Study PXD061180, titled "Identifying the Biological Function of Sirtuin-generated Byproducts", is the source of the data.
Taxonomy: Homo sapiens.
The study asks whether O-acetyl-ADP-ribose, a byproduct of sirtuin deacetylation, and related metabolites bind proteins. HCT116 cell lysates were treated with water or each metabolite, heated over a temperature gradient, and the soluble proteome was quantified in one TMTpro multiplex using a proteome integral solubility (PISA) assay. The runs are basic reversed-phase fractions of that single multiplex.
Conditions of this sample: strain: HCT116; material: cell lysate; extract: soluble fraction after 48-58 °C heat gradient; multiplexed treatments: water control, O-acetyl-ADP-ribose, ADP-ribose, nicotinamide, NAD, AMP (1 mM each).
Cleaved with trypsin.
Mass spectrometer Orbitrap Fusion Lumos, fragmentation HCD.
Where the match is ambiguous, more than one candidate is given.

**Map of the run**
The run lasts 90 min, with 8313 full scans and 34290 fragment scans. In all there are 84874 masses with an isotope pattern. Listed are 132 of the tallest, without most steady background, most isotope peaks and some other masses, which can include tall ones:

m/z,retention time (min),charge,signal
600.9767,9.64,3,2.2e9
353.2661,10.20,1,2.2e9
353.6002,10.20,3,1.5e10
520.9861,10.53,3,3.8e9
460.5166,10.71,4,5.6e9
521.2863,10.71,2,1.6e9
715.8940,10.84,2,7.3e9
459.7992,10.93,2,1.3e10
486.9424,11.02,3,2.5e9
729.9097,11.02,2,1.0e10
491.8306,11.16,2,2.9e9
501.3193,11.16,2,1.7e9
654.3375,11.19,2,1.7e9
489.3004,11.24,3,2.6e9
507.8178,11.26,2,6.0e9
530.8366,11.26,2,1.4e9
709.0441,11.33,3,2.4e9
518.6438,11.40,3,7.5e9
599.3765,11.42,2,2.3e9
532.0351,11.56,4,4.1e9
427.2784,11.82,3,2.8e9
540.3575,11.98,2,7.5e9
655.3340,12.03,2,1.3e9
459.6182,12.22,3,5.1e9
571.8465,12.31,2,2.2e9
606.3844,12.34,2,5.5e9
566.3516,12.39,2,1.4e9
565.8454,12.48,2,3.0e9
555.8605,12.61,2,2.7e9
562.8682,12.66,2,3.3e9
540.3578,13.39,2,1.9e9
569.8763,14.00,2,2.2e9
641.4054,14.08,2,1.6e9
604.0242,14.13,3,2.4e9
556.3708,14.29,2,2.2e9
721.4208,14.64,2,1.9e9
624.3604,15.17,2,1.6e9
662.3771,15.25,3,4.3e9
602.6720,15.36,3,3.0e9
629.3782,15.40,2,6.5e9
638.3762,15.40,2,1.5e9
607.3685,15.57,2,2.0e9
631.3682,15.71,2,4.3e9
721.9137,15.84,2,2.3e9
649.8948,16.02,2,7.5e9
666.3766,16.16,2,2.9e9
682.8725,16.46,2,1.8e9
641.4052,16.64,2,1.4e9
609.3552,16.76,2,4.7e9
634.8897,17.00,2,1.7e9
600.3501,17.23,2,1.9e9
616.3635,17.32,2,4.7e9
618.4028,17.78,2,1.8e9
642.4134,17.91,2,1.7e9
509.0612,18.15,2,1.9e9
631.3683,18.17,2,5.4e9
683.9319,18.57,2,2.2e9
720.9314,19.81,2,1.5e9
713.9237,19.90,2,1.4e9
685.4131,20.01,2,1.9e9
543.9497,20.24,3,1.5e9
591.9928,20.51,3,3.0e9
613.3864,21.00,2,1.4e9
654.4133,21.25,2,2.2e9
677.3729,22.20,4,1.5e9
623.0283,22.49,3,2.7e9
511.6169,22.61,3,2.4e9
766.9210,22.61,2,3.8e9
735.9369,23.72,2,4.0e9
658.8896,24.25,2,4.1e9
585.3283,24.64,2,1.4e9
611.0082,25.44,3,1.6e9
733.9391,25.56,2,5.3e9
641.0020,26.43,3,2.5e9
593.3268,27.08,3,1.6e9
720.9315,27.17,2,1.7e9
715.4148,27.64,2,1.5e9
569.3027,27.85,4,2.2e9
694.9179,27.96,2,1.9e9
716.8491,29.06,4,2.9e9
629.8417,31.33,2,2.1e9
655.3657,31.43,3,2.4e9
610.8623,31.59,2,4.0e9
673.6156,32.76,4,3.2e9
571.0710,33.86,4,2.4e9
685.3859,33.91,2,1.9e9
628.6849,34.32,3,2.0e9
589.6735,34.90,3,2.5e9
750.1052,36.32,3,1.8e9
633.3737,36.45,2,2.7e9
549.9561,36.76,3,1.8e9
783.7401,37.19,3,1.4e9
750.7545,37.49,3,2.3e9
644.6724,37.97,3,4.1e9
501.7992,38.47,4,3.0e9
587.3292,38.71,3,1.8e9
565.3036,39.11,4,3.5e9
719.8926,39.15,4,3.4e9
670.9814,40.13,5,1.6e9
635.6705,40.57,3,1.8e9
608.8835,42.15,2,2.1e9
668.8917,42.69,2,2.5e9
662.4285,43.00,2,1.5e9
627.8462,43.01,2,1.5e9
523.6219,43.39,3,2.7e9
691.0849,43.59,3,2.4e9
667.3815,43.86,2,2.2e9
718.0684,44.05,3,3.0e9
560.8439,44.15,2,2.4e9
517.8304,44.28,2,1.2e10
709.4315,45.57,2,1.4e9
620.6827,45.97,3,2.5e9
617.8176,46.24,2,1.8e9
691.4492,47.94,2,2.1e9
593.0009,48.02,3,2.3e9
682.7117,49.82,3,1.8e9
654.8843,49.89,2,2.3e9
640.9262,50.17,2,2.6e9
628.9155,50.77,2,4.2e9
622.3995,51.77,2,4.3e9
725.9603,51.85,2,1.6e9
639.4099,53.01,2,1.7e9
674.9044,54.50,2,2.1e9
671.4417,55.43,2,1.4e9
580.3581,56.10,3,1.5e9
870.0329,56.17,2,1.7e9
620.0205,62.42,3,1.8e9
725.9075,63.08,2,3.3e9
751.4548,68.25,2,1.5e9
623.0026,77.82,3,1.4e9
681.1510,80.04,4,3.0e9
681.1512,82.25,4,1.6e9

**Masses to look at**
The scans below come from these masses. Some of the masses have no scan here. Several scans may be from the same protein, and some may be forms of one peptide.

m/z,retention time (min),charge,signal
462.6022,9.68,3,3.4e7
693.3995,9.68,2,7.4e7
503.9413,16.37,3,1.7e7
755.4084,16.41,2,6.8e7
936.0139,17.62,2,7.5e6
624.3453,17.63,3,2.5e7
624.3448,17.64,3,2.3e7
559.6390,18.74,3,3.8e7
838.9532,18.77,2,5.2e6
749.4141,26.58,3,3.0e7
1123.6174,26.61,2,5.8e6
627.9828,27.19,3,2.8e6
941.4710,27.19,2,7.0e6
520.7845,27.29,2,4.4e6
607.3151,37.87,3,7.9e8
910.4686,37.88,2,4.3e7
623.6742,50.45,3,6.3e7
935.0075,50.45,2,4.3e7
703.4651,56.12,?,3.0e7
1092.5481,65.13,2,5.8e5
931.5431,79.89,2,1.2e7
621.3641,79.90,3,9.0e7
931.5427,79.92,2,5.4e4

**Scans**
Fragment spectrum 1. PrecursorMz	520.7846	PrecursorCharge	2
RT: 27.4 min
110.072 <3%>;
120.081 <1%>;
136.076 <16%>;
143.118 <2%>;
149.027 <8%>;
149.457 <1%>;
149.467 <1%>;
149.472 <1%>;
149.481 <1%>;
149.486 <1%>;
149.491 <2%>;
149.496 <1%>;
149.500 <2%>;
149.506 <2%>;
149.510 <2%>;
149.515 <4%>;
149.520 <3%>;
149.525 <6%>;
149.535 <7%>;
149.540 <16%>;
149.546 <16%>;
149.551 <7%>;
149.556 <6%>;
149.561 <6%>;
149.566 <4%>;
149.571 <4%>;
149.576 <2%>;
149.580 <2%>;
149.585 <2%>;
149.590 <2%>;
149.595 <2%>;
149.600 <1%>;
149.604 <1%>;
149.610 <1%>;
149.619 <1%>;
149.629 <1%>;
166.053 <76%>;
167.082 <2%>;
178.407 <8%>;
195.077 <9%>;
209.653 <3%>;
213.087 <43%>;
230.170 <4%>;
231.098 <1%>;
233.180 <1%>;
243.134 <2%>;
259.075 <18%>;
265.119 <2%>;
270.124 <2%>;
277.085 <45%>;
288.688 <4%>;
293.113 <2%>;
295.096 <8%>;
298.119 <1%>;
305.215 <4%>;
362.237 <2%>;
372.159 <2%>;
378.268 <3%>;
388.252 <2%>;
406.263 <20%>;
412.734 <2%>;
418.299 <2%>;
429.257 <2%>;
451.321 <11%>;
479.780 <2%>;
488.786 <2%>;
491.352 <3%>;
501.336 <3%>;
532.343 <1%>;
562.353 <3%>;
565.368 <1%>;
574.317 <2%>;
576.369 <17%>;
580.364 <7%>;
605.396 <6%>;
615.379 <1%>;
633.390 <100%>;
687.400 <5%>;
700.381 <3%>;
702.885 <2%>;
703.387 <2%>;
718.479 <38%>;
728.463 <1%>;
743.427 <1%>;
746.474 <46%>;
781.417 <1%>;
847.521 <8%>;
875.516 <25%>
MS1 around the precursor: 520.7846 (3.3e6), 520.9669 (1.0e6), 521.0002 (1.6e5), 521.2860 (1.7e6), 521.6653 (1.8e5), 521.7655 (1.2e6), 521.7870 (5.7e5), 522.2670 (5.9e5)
Best candidate: [+304.2071]-TLGGLEM[+15.9949] (0.98)
Ion assignments: 166.053 y1 +M[+15.9949] | 295.096 y2 +E | 406.263 b1 +[+304.2071]-T | 576.369 b3 +LG | 633.390 b4 +G | 746.474 b5 +L | 875.516 b6 +E | 231.098 y2-CH4SO | 277.085 y2-H2O | 501.336 b2-H2O | 615.379 b4-H2O | 728.463 b5-H2O | 378.268 a1 | 491.352 a2 | 605.396 a4 | 718.479 a5 | 847.521 a6 | 488.786 p-CH4SO^2 | 243.134 int. LE | 305.215 cleaved tag

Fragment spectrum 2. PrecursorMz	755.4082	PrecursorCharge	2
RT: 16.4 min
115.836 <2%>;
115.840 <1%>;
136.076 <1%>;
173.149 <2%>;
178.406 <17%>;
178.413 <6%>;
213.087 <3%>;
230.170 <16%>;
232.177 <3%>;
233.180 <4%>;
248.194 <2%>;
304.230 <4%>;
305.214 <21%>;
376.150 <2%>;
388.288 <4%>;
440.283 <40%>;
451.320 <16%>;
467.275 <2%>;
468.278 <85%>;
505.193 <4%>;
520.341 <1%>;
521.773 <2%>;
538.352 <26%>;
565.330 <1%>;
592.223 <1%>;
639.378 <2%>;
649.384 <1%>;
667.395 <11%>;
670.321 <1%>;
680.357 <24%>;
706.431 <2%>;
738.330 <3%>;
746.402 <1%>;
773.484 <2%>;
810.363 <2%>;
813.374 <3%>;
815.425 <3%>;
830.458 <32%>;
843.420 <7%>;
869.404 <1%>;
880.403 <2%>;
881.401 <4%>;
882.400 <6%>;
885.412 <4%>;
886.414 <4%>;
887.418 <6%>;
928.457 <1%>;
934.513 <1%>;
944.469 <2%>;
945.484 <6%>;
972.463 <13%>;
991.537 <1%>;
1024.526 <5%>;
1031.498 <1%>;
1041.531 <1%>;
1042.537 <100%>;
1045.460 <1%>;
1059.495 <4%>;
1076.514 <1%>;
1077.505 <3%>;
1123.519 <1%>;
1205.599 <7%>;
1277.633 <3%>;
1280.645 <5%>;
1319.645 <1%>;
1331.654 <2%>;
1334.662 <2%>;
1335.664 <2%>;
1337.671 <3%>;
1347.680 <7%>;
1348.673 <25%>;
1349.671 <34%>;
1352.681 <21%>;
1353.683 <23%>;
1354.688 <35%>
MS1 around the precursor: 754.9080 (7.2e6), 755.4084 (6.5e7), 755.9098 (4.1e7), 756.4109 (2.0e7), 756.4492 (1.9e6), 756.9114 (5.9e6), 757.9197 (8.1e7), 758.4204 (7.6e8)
Best candidate: [+304.2071]-YPDYESK[+304.2071] (0.99)
Ion assignments: 451.320 y1 +K[+304.2071] | 538.352 y2 +S | 667.395 y3 +E | 830.458 y4 +Y | 945.484 y5 +D | 1042.537 y6 +P | 521.773 y6^2 | 468.278 b1 +[+304.2071]-Y | 565.330 b2 +P | 680.357 b3 +D | 843.420 b4 +Y | 972.463 b5 +E | 1059.495 b6 +S | 520.341 y2-H2O | 649.384 y3-H2O | 928.457 y5-NH3 | 1024.526 y6-H2O | 440.283 a1 | 815.425 a4 | 944.469 a5 | 1031.498 a6 | 746.402 p-H2O^2 | 213.087 int. PD | 376.150 int. PDY | 505.193 int. PDYE | 592.223 int. PDYES | 136.076 imm(Y) | 305.214 cleaved tag

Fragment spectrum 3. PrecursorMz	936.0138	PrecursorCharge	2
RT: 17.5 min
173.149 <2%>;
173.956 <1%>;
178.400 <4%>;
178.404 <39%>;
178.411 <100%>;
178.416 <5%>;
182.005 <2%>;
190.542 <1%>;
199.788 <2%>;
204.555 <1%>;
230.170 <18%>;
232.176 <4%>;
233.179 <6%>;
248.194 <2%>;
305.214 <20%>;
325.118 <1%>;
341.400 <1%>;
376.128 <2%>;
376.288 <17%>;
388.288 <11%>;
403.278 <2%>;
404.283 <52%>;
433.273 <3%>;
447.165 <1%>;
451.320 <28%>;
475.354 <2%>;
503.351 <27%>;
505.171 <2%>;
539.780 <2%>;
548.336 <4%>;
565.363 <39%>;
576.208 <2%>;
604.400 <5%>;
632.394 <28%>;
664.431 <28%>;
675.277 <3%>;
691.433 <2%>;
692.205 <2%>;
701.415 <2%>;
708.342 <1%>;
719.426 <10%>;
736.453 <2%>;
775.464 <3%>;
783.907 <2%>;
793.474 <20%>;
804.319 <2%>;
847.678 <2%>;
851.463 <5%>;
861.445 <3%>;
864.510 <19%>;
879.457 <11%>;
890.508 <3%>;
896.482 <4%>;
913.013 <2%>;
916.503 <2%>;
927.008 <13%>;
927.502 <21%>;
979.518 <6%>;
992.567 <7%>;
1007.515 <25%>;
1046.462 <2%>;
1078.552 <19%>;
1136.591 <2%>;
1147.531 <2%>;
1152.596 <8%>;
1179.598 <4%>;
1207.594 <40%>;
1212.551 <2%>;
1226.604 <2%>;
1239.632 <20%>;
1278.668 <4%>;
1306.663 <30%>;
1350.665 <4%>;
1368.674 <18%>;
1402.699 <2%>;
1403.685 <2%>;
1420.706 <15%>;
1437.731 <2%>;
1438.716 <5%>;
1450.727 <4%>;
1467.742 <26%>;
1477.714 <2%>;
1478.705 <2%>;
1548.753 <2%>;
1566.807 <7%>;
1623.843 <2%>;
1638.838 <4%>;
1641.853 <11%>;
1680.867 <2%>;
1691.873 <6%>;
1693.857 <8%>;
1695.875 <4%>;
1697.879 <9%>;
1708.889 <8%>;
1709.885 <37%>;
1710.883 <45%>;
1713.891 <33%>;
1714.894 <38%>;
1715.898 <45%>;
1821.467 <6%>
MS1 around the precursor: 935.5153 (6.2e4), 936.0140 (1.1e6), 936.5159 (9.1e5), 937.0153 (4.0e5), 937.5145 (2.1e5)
Best candidate: [+304.2071]-VVESC[+57.0215]QAEVNK[+304.2071] (0.99)
Ion assignments: 451.320 y1 +K[+304.2071] | 565.363 y2 +N | 664.431 y3 +V | 793.474 y4 +E | 864.510 y5 +A | 992.567 y6 +Q | 1152.596 y7 +C[+57.0215] | 1239.632 y8 +S | 1368.674 y9 +E | 1467.742 y10 +V | 404.283 b1 +[+304.2071]-V | 503.351 b2 +V | 632.394 b3 +E | 719.426 b4 +S | 879.457 b5 +C[+57.0215] | 1007.515 b6 +Q | 1078.552 b7 +A | 1207.594 b8 +E | 1306.663 b9 +V | 1420.706 b10 +N | 548.336 y2-NH3 | 775.464 y4-H2O | 1350.665 y9-H2O | 1450.727 y10-NH3 | 701.415 b4-H2O | 861.445 b5-H2O | 1402.699 b10-H2O | 1403.685 b10-NH3 | 376.288 a1 | 475.354 a2 | 604.400 a3 | 691.433 a4 | 851.463 a5 | 979.518 a6 | 1179.598 a8 | 1278.668 a9 | 927.008 p-H2O^2 | 927.502 p-NH3^2 | 376.128 int. SC[+57.0215]Q | 447.165 int. SC[+57.0215]QA | 505.171 int. ESC[+57.0215]Q | 305.214 cleaved tag

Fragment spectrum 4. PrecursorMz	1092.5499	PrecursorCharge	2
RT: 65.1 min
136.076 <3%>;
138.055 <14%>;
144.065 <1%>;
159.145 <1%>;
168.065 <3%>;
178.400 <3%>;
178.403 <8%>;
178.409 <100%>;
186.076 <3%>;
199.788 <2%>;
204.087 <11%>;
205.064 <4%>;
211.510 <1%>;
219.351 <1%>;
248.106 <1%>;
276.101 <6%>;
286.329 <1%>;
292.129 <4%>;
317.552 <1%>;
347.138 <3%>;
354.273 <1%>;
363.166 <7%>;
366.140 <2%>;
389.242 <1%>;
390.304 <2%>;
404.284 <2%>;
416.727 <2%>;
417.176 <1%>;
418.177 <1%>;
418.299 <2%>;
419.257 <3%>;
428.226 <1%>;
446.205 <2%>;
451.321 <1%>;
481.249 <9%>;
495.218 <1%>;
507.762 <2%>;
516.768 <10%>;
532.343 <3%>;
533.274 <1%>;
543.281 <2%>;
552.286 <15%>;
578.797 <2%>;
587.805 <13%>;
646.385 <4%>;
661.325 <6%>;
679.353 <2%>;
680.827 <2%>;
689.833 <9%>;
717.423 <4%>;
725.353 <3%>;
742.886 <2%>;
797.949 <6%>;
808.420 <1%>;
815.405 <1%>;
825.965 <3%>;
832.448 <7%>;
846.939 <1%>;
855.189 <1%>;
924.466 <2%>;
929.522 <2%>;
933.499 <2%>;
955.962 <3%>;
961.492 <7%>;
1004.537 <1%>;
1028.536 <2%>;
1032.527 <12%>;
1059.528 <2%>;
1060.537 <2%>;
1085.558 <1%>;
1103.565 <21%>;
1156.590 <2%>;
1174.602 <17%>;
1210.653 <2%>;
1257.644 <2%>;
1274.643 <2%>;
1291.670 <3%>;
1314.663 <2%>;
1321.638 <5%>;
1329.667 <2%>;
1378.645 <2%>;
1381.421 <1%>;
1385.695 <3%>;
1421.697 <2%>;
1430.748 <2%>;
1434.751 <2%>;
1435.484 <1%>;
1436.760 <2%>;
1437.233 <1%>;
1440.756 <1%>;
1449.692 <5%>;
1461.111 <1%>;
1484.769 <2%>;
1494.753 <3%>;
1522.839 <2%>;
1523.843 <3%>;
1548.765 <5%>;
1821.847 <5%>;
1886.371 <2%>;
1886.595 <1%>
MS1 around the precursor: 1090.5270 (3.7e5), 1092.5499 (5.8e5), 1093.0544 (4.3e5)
Best candidate: [+304.2071]-NINADEAAAM[+15.9949]GAVYQAAAL (0.99)
Ion assignments: 419.257 b1 +[+304.2071]-N | 532.343 b2 +I | 646.385 b3 +N | 717.423 b4 +A | 832.448 b5 +D | 961.492 b6 +E | 1032.527 b7 +A | 1103.565 b8 +A | 1174.602 b9 +A | 1321.638 b10 +M[+15.9949] | 1449.692 b12 +GA | 1548.765 b13 +V | 1085.558 b8-H2O | 1156.590 b9-H2O | 1257.644 b10-CH4SO | 1314.663 b11-CH4SO | 1385.695 b12-CH4SO | 1484.769 b13-CH4SO | 933.499 a6 | 1004.537 a7 | 1421.697 a12 | 276.101 int. AM[+15.9949]G | 347.138 int. AAM[+15.9949]G | 363.166 int. YQA | 136.076 imm(Y)

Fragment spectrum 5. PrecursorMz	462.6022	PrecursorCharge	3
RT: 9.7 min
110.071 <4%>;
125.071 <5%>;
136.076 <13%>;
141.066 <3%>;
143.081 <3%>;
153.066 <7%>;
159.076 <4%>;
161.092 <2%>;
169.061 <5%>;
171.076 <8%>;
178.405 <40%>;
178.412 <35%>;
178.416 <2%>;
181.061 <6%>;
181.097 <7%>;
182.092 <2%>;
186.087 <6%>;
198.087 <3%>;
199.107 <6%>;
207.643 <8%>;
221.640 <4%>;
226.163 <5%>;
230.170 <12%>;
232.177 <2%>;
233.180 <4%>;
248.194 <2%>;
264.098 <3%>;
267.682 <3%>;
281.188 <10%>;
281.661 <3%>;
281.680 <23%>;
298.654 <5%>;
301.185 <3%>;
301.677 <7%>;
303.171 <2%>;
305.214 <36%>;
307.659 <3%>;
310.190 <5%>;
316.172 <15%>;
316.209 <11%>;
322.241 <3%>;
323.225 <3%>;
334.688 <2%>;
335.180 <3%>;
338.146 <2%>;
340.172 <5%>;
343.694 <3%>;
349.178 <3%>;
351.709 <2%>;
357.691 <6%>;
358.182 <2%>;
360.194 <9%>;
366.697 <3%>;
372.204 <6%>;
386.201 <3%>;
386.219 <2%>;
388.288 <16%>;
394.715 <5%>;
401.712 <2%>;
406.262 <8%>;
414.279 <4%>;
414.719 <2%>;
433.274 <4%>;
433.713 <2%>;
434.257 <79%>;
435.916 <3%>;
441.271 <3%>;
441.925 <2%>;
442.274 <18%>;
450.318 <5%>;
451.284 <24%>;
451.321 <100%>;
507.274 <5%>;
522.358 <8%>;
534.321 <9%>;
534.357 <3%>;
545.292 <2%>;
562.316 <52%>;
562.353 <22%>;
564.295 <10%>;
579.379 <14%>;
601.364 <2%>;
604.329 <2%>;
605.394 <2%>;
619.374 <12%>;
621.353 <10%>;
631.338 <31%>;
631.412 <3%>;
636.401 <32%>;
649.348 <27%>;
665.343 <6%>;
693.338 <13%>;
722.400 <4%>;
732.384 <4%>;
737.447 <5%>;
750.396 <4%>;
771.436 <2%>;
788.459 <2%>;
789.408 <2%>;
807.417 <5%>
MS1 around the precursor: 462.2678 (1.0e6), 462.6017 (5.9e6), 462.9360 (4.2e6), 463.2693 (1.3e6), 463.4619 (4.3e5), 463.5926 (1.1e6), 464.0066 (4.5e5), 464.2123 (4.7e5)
Best candidate: [+304.2071]-EQSTGQK[+304.2071] (0.99)
Ion assignments: 451.321 y1 +K[+304.2071] | 226.163 y1^2 | 579.379 y2 +Q | 636.401 y3 +G | 737.447 y4 +T | 434.257 b1 +[+304.2071]-E | 562.316 b2 +Q | 649.348 b3 +S | 750.396 b4 +T | 807.417 b5 +G | 562.353 y2-NH3 | 281.680 y2-NH3^2 | 619.374 y3-NH3 | 310.190 y3-NH3^2 | 545.292 b2-NH3 | 631.338 b3-H2O | 732.384 b4-H2O | 789.408 b5-H2O | 406.262 a1 | 534.321 a2 | 621.353 a3 | 722.400 a4 | 141.066 int. TG-H2O | 159.076 int. TG | 186.087 int. GQ | 305.214 cleaved tag

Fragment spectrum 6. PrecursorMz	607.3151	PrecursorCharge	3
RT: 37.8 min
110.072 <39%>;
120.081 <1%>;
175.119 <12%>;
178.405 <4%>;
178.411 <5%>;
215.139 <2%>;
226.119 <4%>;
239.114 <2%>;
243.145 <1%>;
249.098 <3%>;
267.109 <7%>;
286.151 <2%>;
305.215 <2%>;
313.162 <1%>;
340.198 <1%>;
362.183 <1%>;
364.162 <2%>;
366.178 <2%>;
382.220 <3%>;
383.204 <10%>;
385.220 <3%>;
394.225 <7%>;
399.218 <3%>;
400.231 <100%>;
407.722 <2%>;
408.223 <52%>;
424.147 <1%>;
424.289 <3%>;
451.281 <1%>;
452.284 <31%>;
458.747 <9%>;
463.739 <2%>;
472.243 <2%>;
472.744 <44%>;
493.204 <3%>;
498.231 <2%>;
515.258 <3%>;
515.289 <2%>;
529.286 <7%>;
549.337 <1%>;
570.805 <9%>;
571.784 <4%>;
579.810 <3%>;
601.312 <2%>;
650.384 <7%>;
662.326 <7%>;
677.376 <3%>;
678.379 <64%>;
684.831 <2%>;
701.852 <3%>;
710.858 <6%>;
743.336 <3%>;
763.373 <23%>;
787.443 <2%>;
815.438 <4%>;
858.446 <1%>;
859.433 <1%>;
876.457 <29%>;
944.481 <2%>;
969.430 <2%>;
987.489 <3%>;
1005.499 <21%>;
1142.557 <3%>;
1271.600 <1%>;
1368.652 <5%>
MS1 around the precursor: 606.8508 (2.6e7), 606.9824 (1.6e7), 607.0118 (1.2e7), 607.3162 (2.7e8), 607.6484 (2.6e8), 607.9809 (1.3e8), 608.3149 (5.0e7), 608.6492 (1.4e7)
Best candidate: [+304.2071]-FPEHELTFDPQR (0.99)
Ion assignments: 175.119 y1 +R | 400.231 y3 +PQ | 515.258 y4 +D | 662.326 y5 +F | 763.373 y6 +T | 876.457 y7 +L | 1005.499 y8 +E | 1142.557 y9 +H | 571.784 y9^2 | 1271.600 y10 +E | 1368.652 y11 +P | 684.831 y11^2 | 452.284 b1 +[+304.2071]-F | 549.337 b2 +P | 678.379 b3 +E | 815.438 b4 +H | 408.223 b4^2 | 944.481 b5 +E | 472.744 b5^2 | 529.286 b6^2 +L | 579.810 b7^2 +T | 710.858 b9^2 +FD | 286.151 y2-NH3 | 382.220 y3-H2O | 383.204 y3-NH3 | 498.231 y4-NH3 | 858.446 y7-H2O | 859.433 y7-NH3 | 987.489 y8-H2O | 399.218 b4-H2O^2 | 463.739 b5-H2O^2 | 570.805 b7-H2O^2 | 701.852 b9-H2O^2 | 424.289 a1 | 650.384 a3 | 787.443 a4 | 601.312 p-H2O^3 | 215.139 int. LT | 226.119 int. PQ | 239.114 int. EH-CO | 249.098 int. EH-H2O | 267.109 int. EH | 364.162 int. PEH | 493.204 int. PEHE | 110.072 imm(H) | 120.081 imm(F) | 305.215 cleaved tag

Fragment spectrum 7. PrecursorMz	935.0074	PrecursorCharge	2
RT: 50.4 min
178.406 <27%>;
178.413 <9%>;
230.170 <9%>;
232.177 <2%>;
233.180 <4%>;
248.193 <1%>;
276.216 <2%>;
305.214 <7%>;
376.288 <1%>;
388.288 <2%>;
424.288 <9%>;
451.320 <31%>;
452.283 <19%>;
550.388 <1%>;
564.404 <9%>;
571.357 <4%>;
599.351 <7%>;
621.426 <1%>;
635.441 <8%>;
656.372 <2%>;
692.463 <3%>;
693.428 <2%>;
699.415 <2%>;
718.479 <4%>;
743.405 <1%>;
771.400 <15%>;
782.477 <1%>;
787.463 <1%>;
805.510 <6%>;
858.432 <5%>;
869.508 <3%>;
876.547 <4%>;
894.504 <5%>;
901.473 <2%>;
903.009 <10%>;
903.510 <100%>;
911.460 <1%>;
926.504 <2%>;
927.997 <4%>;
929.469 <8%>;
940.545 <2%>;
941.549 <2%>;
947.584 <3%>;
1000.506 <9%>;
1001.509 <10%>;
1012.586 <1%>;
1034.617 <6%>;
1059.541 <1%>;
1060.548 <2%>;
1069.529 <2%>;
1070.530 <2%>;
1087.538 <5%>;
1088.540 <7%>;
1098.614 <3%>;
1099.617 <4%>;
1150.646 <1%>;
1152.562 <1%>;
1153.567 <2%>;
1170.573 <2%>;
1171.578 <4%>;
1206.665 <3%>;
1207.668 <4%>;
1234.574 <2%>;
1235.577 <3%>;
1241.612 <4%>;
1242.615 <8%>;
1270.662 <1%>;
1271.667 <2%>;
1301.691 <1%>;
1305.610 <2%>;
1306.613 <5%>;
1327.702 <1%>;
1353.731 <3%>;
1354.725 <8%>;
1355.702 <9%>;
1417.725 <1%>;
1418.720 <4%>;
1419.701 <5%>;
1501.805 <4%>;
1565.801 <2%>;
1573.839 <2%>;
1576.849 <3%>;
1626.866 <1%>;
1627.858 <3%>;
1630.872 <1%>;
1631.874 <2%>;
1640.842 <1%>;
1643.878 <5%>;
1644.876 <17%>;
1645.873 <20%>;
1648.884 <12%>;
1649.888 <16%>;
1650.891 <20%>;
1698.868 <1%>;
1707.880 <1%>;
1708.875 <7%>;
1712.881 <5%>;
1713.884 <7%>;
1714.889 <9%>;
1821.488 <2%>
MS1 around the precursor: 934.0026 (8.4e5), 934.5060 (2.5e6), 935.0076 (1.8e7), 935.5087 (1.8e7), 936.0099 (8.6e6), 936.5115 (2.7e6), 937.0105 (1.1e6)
Best candidate: [+304.2071]-FFGDSAASM[+15.9949]AIK[+304.2071] (0.99)
Ion assignments: 451.320 y1 +K[+304.2071] | 564.404 y2 +I | 635.441 y3 +A | 782.477 y4 +M[+15.9949] | 869.508 y5 +S | 940.545 y6 +A | 1098.614 y8 +SA | 1270.662 y10 +GD | 1417.725 y11 +F | 452.283 b1 +[+304.2071]-F | 599.351 b2 +F | 656.372 b3 +G | 771.400 b4 +D | 858.432 b5 +S | 929.469 b6 +A | 1000.506 b7 +A | 1087.538 b8 +S | 1234.574 b9 +M[+15.9949] | 1305.610 b10 +A | 718.479 y4-CH4SO | 805.510 y5-CH4SO | 876.547 y6-CH4SO | 947.584 y7-CH4SO | 1034.617 y8-CH4SO | 1206.665 y10-CH4SO | 1353.731 y11-CH4SO | 911.460 b6-H2O | 1069.529 b8-H2O | 1170.573 b9-CH4SO | 1241.612 b10-CH4SO | 424.288 a1 | 571.357 a2 | 743.405 a4 | 901.473 a6 | 1059.541 a8 | 903.009 p-CH4SO^2 | 305.214 cleaved tag | 941.549 y6 iso1 | 1001.509 b7 iso1 | 1070.530 b8-H2O iso1 | 1207.668 y10-CH4SO iso1 | 1271.667 y10 iso1

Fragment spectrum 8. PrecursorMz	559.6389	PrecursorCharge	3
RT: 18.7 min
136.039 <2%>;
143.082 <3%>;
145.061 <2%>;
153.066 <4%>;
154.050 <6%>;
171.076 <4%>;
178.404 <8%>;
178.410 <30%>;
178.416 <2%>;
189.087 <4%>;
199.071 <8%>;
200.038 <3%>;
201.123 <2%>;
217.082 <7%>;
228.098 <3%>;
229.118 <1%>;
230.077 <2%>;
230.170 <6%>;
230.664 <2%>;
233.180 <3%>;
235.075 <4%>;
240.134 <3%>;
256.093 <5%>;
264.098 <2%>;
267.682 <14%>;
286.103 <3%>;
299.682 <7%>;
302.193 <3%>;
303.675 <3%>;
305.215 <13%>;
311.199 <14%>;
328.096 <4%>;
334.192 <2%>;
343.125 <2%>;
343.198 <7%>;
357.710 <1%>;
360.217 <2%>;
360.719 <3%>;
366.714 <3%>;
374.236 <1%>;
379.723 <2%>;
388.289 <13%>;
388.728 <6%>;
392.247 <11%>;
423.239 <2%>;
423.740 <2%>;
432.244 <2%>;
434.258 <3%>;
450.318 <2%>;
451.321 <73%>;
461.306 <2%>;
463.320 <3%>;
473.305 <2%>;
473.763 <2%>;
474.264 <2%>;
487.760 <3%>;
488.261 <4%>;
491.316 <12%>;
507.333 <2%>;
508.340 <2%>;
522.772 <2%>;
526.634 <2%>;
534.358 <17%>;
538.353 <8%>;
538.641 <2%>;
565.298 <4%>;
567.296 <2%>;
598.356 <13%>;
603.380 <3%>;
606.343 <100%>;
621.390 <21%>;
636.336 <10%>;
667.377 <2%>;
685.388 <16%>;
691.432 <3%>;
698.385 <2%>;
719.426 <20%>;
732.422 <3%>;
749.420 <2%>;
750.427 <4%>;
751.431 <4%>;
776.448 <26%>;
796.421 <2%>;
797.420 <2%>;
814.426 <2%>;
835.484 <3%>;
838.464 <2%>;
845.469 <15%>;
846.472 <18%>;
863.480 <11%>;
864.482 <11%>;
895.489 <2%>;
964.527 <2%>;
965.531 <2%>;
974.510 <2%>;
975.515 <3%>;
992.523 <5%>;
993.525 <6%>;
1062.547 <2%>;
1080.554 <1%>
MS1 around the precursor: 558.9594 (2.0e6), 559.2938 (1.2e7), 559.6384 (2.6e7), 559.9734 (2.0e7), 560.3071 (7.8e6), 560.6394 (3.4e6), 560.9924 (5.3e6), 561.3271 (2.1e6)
Best candidate: [+304.2071]-SVDLGSESM[+15.9949]K[+304.2071] (0.99)
Ion assignments: 451.321 y1 +K[+304.2071] | 598.356 y2 +M[+15.9949] | 299.682 y2^2 | 685.388 y3 +S | 343.198 y3^2 | 814.426 y4 +E | 392.247 b1 +[+304.2071]-S | 491.316 b2 +V | 606.343 b3 +D | 719.426 b4 +L | 776.448 b5 +G | 863.480 b6 +S | 992.523 b7 +E | 534.358 y2-CH4SO | 267.682 y2-CH4SO^2 | 621.390 y3-CH4SO | 667.377 y3-H2O | 311.199 y3-CH4SO^2 | 334.192 y3-H2O^2 | 796.421 y4-H2O | 473.305 b2-H2O | 845.469 b6-H2O | 974.510 b7-H2O | 463.320 a2 | 691.432 a4 | 835.484 a6 | 964.527 a7 | 145.061 int. GS | 189.087 int. SE-CO | 199.071 int. SE-H2O | 201.123 int. DL-CO | 217.082 int. SE | 229.118 int. DL | 235.075 int. SM[+15.9949] | 305.215 cleaved tag | 864.482 b6 iso1 | 993.525 b7 iso1

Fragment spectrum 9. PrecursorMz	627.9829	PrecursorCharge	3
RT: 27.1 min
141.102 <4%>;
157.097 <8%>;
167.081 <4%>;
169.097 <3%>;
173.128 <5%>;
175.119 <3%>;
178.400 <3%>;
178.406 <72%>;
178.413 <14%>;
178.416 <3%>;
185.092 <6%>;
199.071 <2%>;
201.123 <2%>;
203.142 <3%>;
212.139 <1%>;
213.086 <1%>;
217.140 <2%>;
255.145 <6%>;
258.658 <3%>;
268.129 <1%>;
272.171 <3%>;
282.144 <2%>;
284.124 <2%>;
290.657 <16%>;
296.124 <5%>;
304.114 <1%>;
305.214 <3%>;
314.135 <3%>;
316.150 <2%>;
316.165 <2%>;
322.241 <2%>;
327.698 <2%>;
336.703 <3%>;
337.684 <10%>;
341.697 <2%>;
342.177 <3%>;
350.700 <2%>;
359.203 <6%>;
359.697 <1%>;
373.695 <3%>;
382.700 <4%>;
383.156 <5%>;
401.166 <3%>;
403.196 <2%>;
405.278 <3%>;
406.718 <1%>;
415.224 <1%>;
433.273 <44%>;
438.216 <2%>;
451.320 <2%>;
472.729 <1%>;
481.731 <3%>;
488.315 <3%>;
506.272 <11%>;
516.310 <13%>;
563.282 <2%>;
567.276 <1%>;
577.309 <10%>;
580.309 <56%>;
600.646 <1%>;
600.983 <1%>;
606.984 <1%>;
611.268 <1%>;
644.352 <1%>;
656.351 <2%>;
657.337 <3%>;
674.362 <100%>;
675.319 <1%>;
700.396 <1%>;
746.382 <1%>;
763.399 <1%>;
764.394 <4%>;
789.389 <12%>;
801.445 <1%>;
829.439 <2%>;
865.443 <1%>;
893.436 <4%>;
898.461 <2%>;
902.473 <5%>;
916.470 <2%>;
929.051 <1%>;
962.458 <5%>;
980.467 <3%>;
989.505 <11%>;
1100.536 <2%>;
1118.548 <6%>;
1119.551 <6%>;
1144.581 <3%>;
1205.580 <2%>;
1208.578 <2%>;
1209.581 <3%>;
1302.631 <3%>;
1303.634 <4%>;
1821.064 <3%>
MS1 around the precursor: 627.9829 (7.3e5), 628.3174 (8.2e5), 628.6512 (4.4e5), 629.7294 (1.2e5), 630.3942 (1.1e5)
Best candidate: [+304.2071]-QM[+15.9949]PSESLDPAFSPR (0.99)
Ion assignments: 175.119 y1 +R | 272.171 y2 +P | 359.203 y3 +S | 506.272 y4 +F | 577.309 y5 +A | 674.362 y6 +P | 337.684 y6^2 | 789.389 y7 +D | 902.473 y8 +L | 989.505 y9 +S | 1118.548 y10 +E | 1205.580 y11 +S | 1302.631 y12 +P | 433.273 b1 +[+304.2071]-Q | 580.309 b2 +M[+15.9949] | 764.394 b4 +PS | 893.436 b5 +E | 980.467 b6 +S | 1208.578 b8 +LD | 255.145 y2-NH3 | 342.177 y3-NH3 | 656.351 y6-H2O | 657.337 y6-NH3 | 1100.536 y10-H2O | 516.310 b2-CH4SO | 563.282 b2-NH3 | 700.396 b4-CH4SO | 746.382 b4-H2O | 829.439 b5-CH4SO | 916.470 b6-CH4SO | 962.458 b6-H2O | 1144.581 b8-CH4SO | 405.278 a1 | 865.443 a5 | 141.102 int. PA-CO | 157.097 int. PS-CO | 167.081 int. PS-H2O | 169.097 int. PA | 173.128 int. SL-CO | 185.092 int. PS | 201.123 int. SL | 213.086 int. DP | 284.124 int. DPA | 296.124 int. PSE-H2O | 304.114 int. SES | 314.135 int. PSE | 316.150 int. SLD | 316.165 int. PAF | 401.166 int. PSES | 403.196 int. PAFS | 305.214 cleaved tag | 1119.551 y10 iso1 | 1209.581 b8 iso1 | 1303.634 y12 iso1

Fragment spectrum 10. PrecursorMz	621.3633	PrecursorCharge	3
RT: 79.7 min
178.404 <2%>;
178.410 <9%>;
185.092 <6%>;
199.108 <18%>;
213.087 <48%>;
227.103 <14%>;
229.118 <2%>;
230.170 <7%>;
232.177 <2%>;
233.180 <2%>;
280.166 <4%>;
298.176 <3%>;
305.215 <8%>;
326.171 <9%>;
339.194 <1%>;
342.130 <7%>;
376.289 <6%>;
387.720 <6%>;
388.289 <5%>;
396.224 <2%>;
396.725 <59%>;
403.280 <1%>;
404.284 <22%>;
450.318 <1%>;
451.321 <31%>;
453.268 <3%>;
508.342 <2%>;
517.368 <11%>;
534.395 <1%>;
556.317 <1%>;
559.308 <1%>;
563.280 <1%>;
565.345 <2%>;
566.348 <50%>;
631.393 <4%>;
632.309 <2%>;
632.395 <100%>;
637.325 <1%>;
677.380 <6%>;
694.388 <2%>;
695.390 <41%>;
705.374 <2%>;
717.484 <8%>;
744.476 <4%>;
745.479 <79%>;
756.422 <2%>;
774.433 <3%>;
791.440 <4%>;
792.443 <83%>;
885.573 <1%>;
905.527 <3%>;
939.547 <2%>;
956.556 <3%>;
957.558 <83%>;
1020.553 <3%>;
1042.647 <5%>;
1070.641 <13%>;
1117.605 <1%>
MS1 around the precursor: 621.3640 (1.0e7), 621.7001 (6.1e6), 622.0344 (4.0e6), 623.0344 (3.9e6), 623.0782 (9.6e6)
Best candidate: [+304.2071]-VLDLPDLPEDK[+304.2071] (0.99)
Ion assignments: 451.321 y1 +K[+304.2071] | 566.348 y2 +D | 695.390 y3 +E | 792.443 y4 +P | 396.725 y4^2 | 905.527 y5 +L | 453.268 y5^2 | 1020.553 y6 +D | 1117.605 y7 +P | 559.308 y7^2 | 404.284 b1 +[+304.2071]-V | 517.368 b2 +L | 632.395 b3 +D | 745.479 b4 +L | 957.558 b6 +PD | 1070.641 b7 +L | 677.380 y3-H2O | 339.194 y3-H2O^2 | 774.433 y4-H2O | 387.720 y4-H2O^2 | 939.547 b6-H2O | 376.289 a1 | 717.484 a4 | 1042.647 a7 | 185.092 int. PD-CO | 199.108 int. PE-CO | 213.087 int. PD | 227.103 int. PE | 229.118 int. LD | 326.171 int. DLP | 342.130 int. PED | 305.215 cleaved tag

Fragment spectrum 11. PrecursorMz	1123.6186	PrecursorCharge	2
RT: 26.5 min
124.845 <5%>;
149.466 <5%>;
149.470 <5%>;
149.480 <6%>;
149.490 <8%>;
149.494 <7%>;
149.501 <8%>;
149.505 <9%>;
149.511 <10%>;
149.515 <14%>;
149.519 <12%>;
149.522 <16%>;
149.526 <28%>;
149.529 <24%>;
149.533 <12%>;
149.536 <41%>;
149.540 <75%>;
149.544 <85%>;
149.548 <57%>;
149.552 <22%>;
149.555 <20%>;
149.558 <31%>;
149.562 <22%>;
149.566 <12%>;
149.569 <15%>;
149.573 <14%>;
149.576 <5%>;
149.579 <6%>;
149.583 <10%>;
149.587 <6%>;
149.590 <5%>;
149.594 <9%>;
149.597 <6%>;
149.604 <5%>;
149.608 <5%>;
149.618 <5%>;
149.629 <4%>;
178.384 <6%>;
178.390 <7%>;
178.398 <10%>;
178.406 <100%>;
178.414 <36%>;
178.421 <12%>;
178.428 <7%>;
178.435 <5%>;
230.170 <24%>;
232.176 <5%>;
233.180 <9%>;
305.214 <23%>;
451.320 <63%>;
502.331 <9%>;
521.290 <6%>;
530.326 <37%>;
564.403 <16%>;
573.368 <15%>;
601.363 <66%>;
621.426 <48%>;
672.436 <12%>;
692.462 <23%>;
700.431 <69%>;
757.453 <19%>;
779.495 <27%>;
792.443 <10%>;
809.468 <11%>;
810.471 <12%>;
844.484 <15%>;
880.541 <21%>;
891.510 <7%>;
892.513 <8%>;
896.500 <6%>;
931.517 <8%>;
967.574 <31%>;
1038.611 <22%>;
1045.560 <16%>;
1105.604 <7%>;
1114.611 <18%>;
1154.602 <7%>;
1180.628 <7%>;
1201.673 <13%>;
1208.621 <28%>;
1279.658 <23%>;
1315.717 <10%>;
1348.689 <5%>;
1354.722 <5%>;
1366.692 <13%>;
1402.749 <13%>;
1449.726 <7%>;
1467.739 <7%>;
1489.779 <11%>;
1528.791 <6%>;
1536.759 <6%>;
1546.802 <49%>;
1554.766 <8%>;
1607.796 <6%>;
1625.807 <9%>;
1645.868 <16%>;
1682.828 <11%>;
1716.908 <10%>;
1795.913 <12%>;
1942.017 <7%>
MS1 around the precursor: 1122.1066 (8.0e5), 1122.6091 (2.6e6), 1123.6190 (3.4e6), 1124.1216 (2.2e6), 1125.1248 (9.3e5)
Best candidate: [+304.2071]-PQAVGSSNYASTSAGLK[+304.2071] (0.99)
Ion assignments: 451.320 y1 +K[+304.2071] | 564.403 y2 +L | 621.426 y3 +G | 692.462 y4 +A | 779.495 y5 +S | 880.541 y6 +T | 967.574 y7 +S | 1038.611 y8 +A | 1201.673 y9 +Y | 1315.717 y10 +N | 1402.749 y11 +S | 1489.779 y12 +S | 1546.802 y13 +G | 1645.868 y14 +V | 1716.908 y15 +A | 530.326 b2 +[+304.2071]-PQ | 601.363 b3 +A | 700.431 b4 +V | 757.453 b5 +G | 844.484 b6 +S | 931.517 b7 +S | 1045.560 b8 +N | 1208.621 b9 +Y | 1279.658 b10 +A | 1366.692 b11 +S | 1467.739 b12 +T | 1554.766 b13 +S | 1625.807 b14 +A | 1682.828 b15 +G | 1795.913 b16 +L | 1528.791 y13-H2O | 1348.689 b11-H2O | 1449.726 b12-H2O | 1536.759 b13-H2O | 1607.796 b14-H2O | 502.331 a2 | 573.368 a3 | 672.436 a4 | 1180.628 a9 | 1114.611 p-H2O^2 | 305.214 cleaved tag

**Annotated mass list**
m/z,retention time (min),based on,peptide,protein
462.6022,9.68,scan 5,[+304.2071]-EQSTGQK[+304.2071],HYOU1
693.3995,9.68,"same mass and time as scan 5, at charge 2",[+304.2071]-EQSTGQK[+304.2071],HYOU1
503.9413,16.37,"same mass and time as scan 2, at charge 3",[+304.2071]-YPDYESK[+304.2071],HYOU1
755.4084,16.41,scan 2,[+304.2071]-YPDYESK[+304.2071],HYOU1
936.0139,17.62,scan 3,[+304.2071]-VVESC[+57.0215]QAEVNK[+304.2071],ABRAXAS2
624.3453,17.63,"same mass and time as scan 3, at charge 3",[+304.2071]-VVESC[+57.0215]QAEVNK[+304.2071],ABRAXAS2
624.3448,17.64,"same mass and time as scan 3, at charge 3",[+304.2071]-VVESC[+57.0215]QAEVNK[+304.2071],ABRAXAS2
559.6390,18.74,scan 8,[+304.2071]-SVDLGSESM[+15.9949]K[+304.2071],HYOU1
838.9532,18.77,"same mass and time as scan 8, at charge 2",[+304.2071]-SVDLGSESM[+15.9949]K[+304.2071],HYOU1
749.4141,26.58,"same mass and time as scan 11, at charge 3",[+304.2071]-PQAVGSSNYASTSAGLK[+304.2071],ABRAXAS2
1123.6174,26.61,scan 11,[+304.2071]-PQAVGSSNYASTSAGLK[+304.2071],ABRAXAS2
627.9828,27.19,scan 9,[+304.2071]-QM[+15.9949]PSESLDPAFSPR,ABRAXAS2
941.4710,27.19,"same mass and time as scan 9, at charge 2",[+304.2071]-QM[+15.9949]PSESLDPAFSPR,ABRAXAS2
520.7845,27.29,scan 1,[+304.2071]-TLGGLEM[+15.9949],HYOU1
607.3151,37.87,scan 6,[+304.2071]-FPEHELTFDPQR,HYOU1
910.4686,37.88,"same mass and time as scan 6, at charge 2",[+304.2071]-FPEHELTFDPQR,HYOU1
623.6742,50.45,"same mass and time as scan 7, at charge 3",[+304.2071]-FFGDSAASM[+15.9949]AIK[+304.2071],HYOU1
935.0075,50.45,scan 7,[+304.2071]-FFGDSAASM[+15.9949]AIK[+304.2071],HYOU1
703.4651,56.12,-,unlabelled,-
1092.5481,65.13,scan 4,[+304.2071]-NINADEAAAM[+15.9949]GAVYQAAAL,HYOU1
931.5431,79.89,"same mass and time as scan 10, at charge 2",[+304.2071]-VLDLPDLPEDK[+304.2071],HYOU1
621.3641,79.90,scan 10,[+304.2071]-VLDLPDLPEDK[+304.2071],HYOU1
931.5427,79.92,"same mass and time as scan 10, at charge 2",[+304.2071]-VLDLPDLPEDK[+304.2071],HYOU1

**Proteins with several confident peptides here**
- Scans 1, 2, 4, 5, 6, 7, 8 and 10: 8 peptides of Hypoxia up-regulated protein 1 (HYOU1, Q9Y4L1). These scans cover residues 37-46, 80-91, 120-131, 269-275, 408-426, 531-537, 705-715 and 985-991 of its 999 residues.
- Scans 3, 9 and 11: 3 peptides of BRISC complex subunit Abraxas 2 (ABRAXAS2, Q15018). These scans cover residues 233-243, 269-282 and 334-350 of its 415 residues.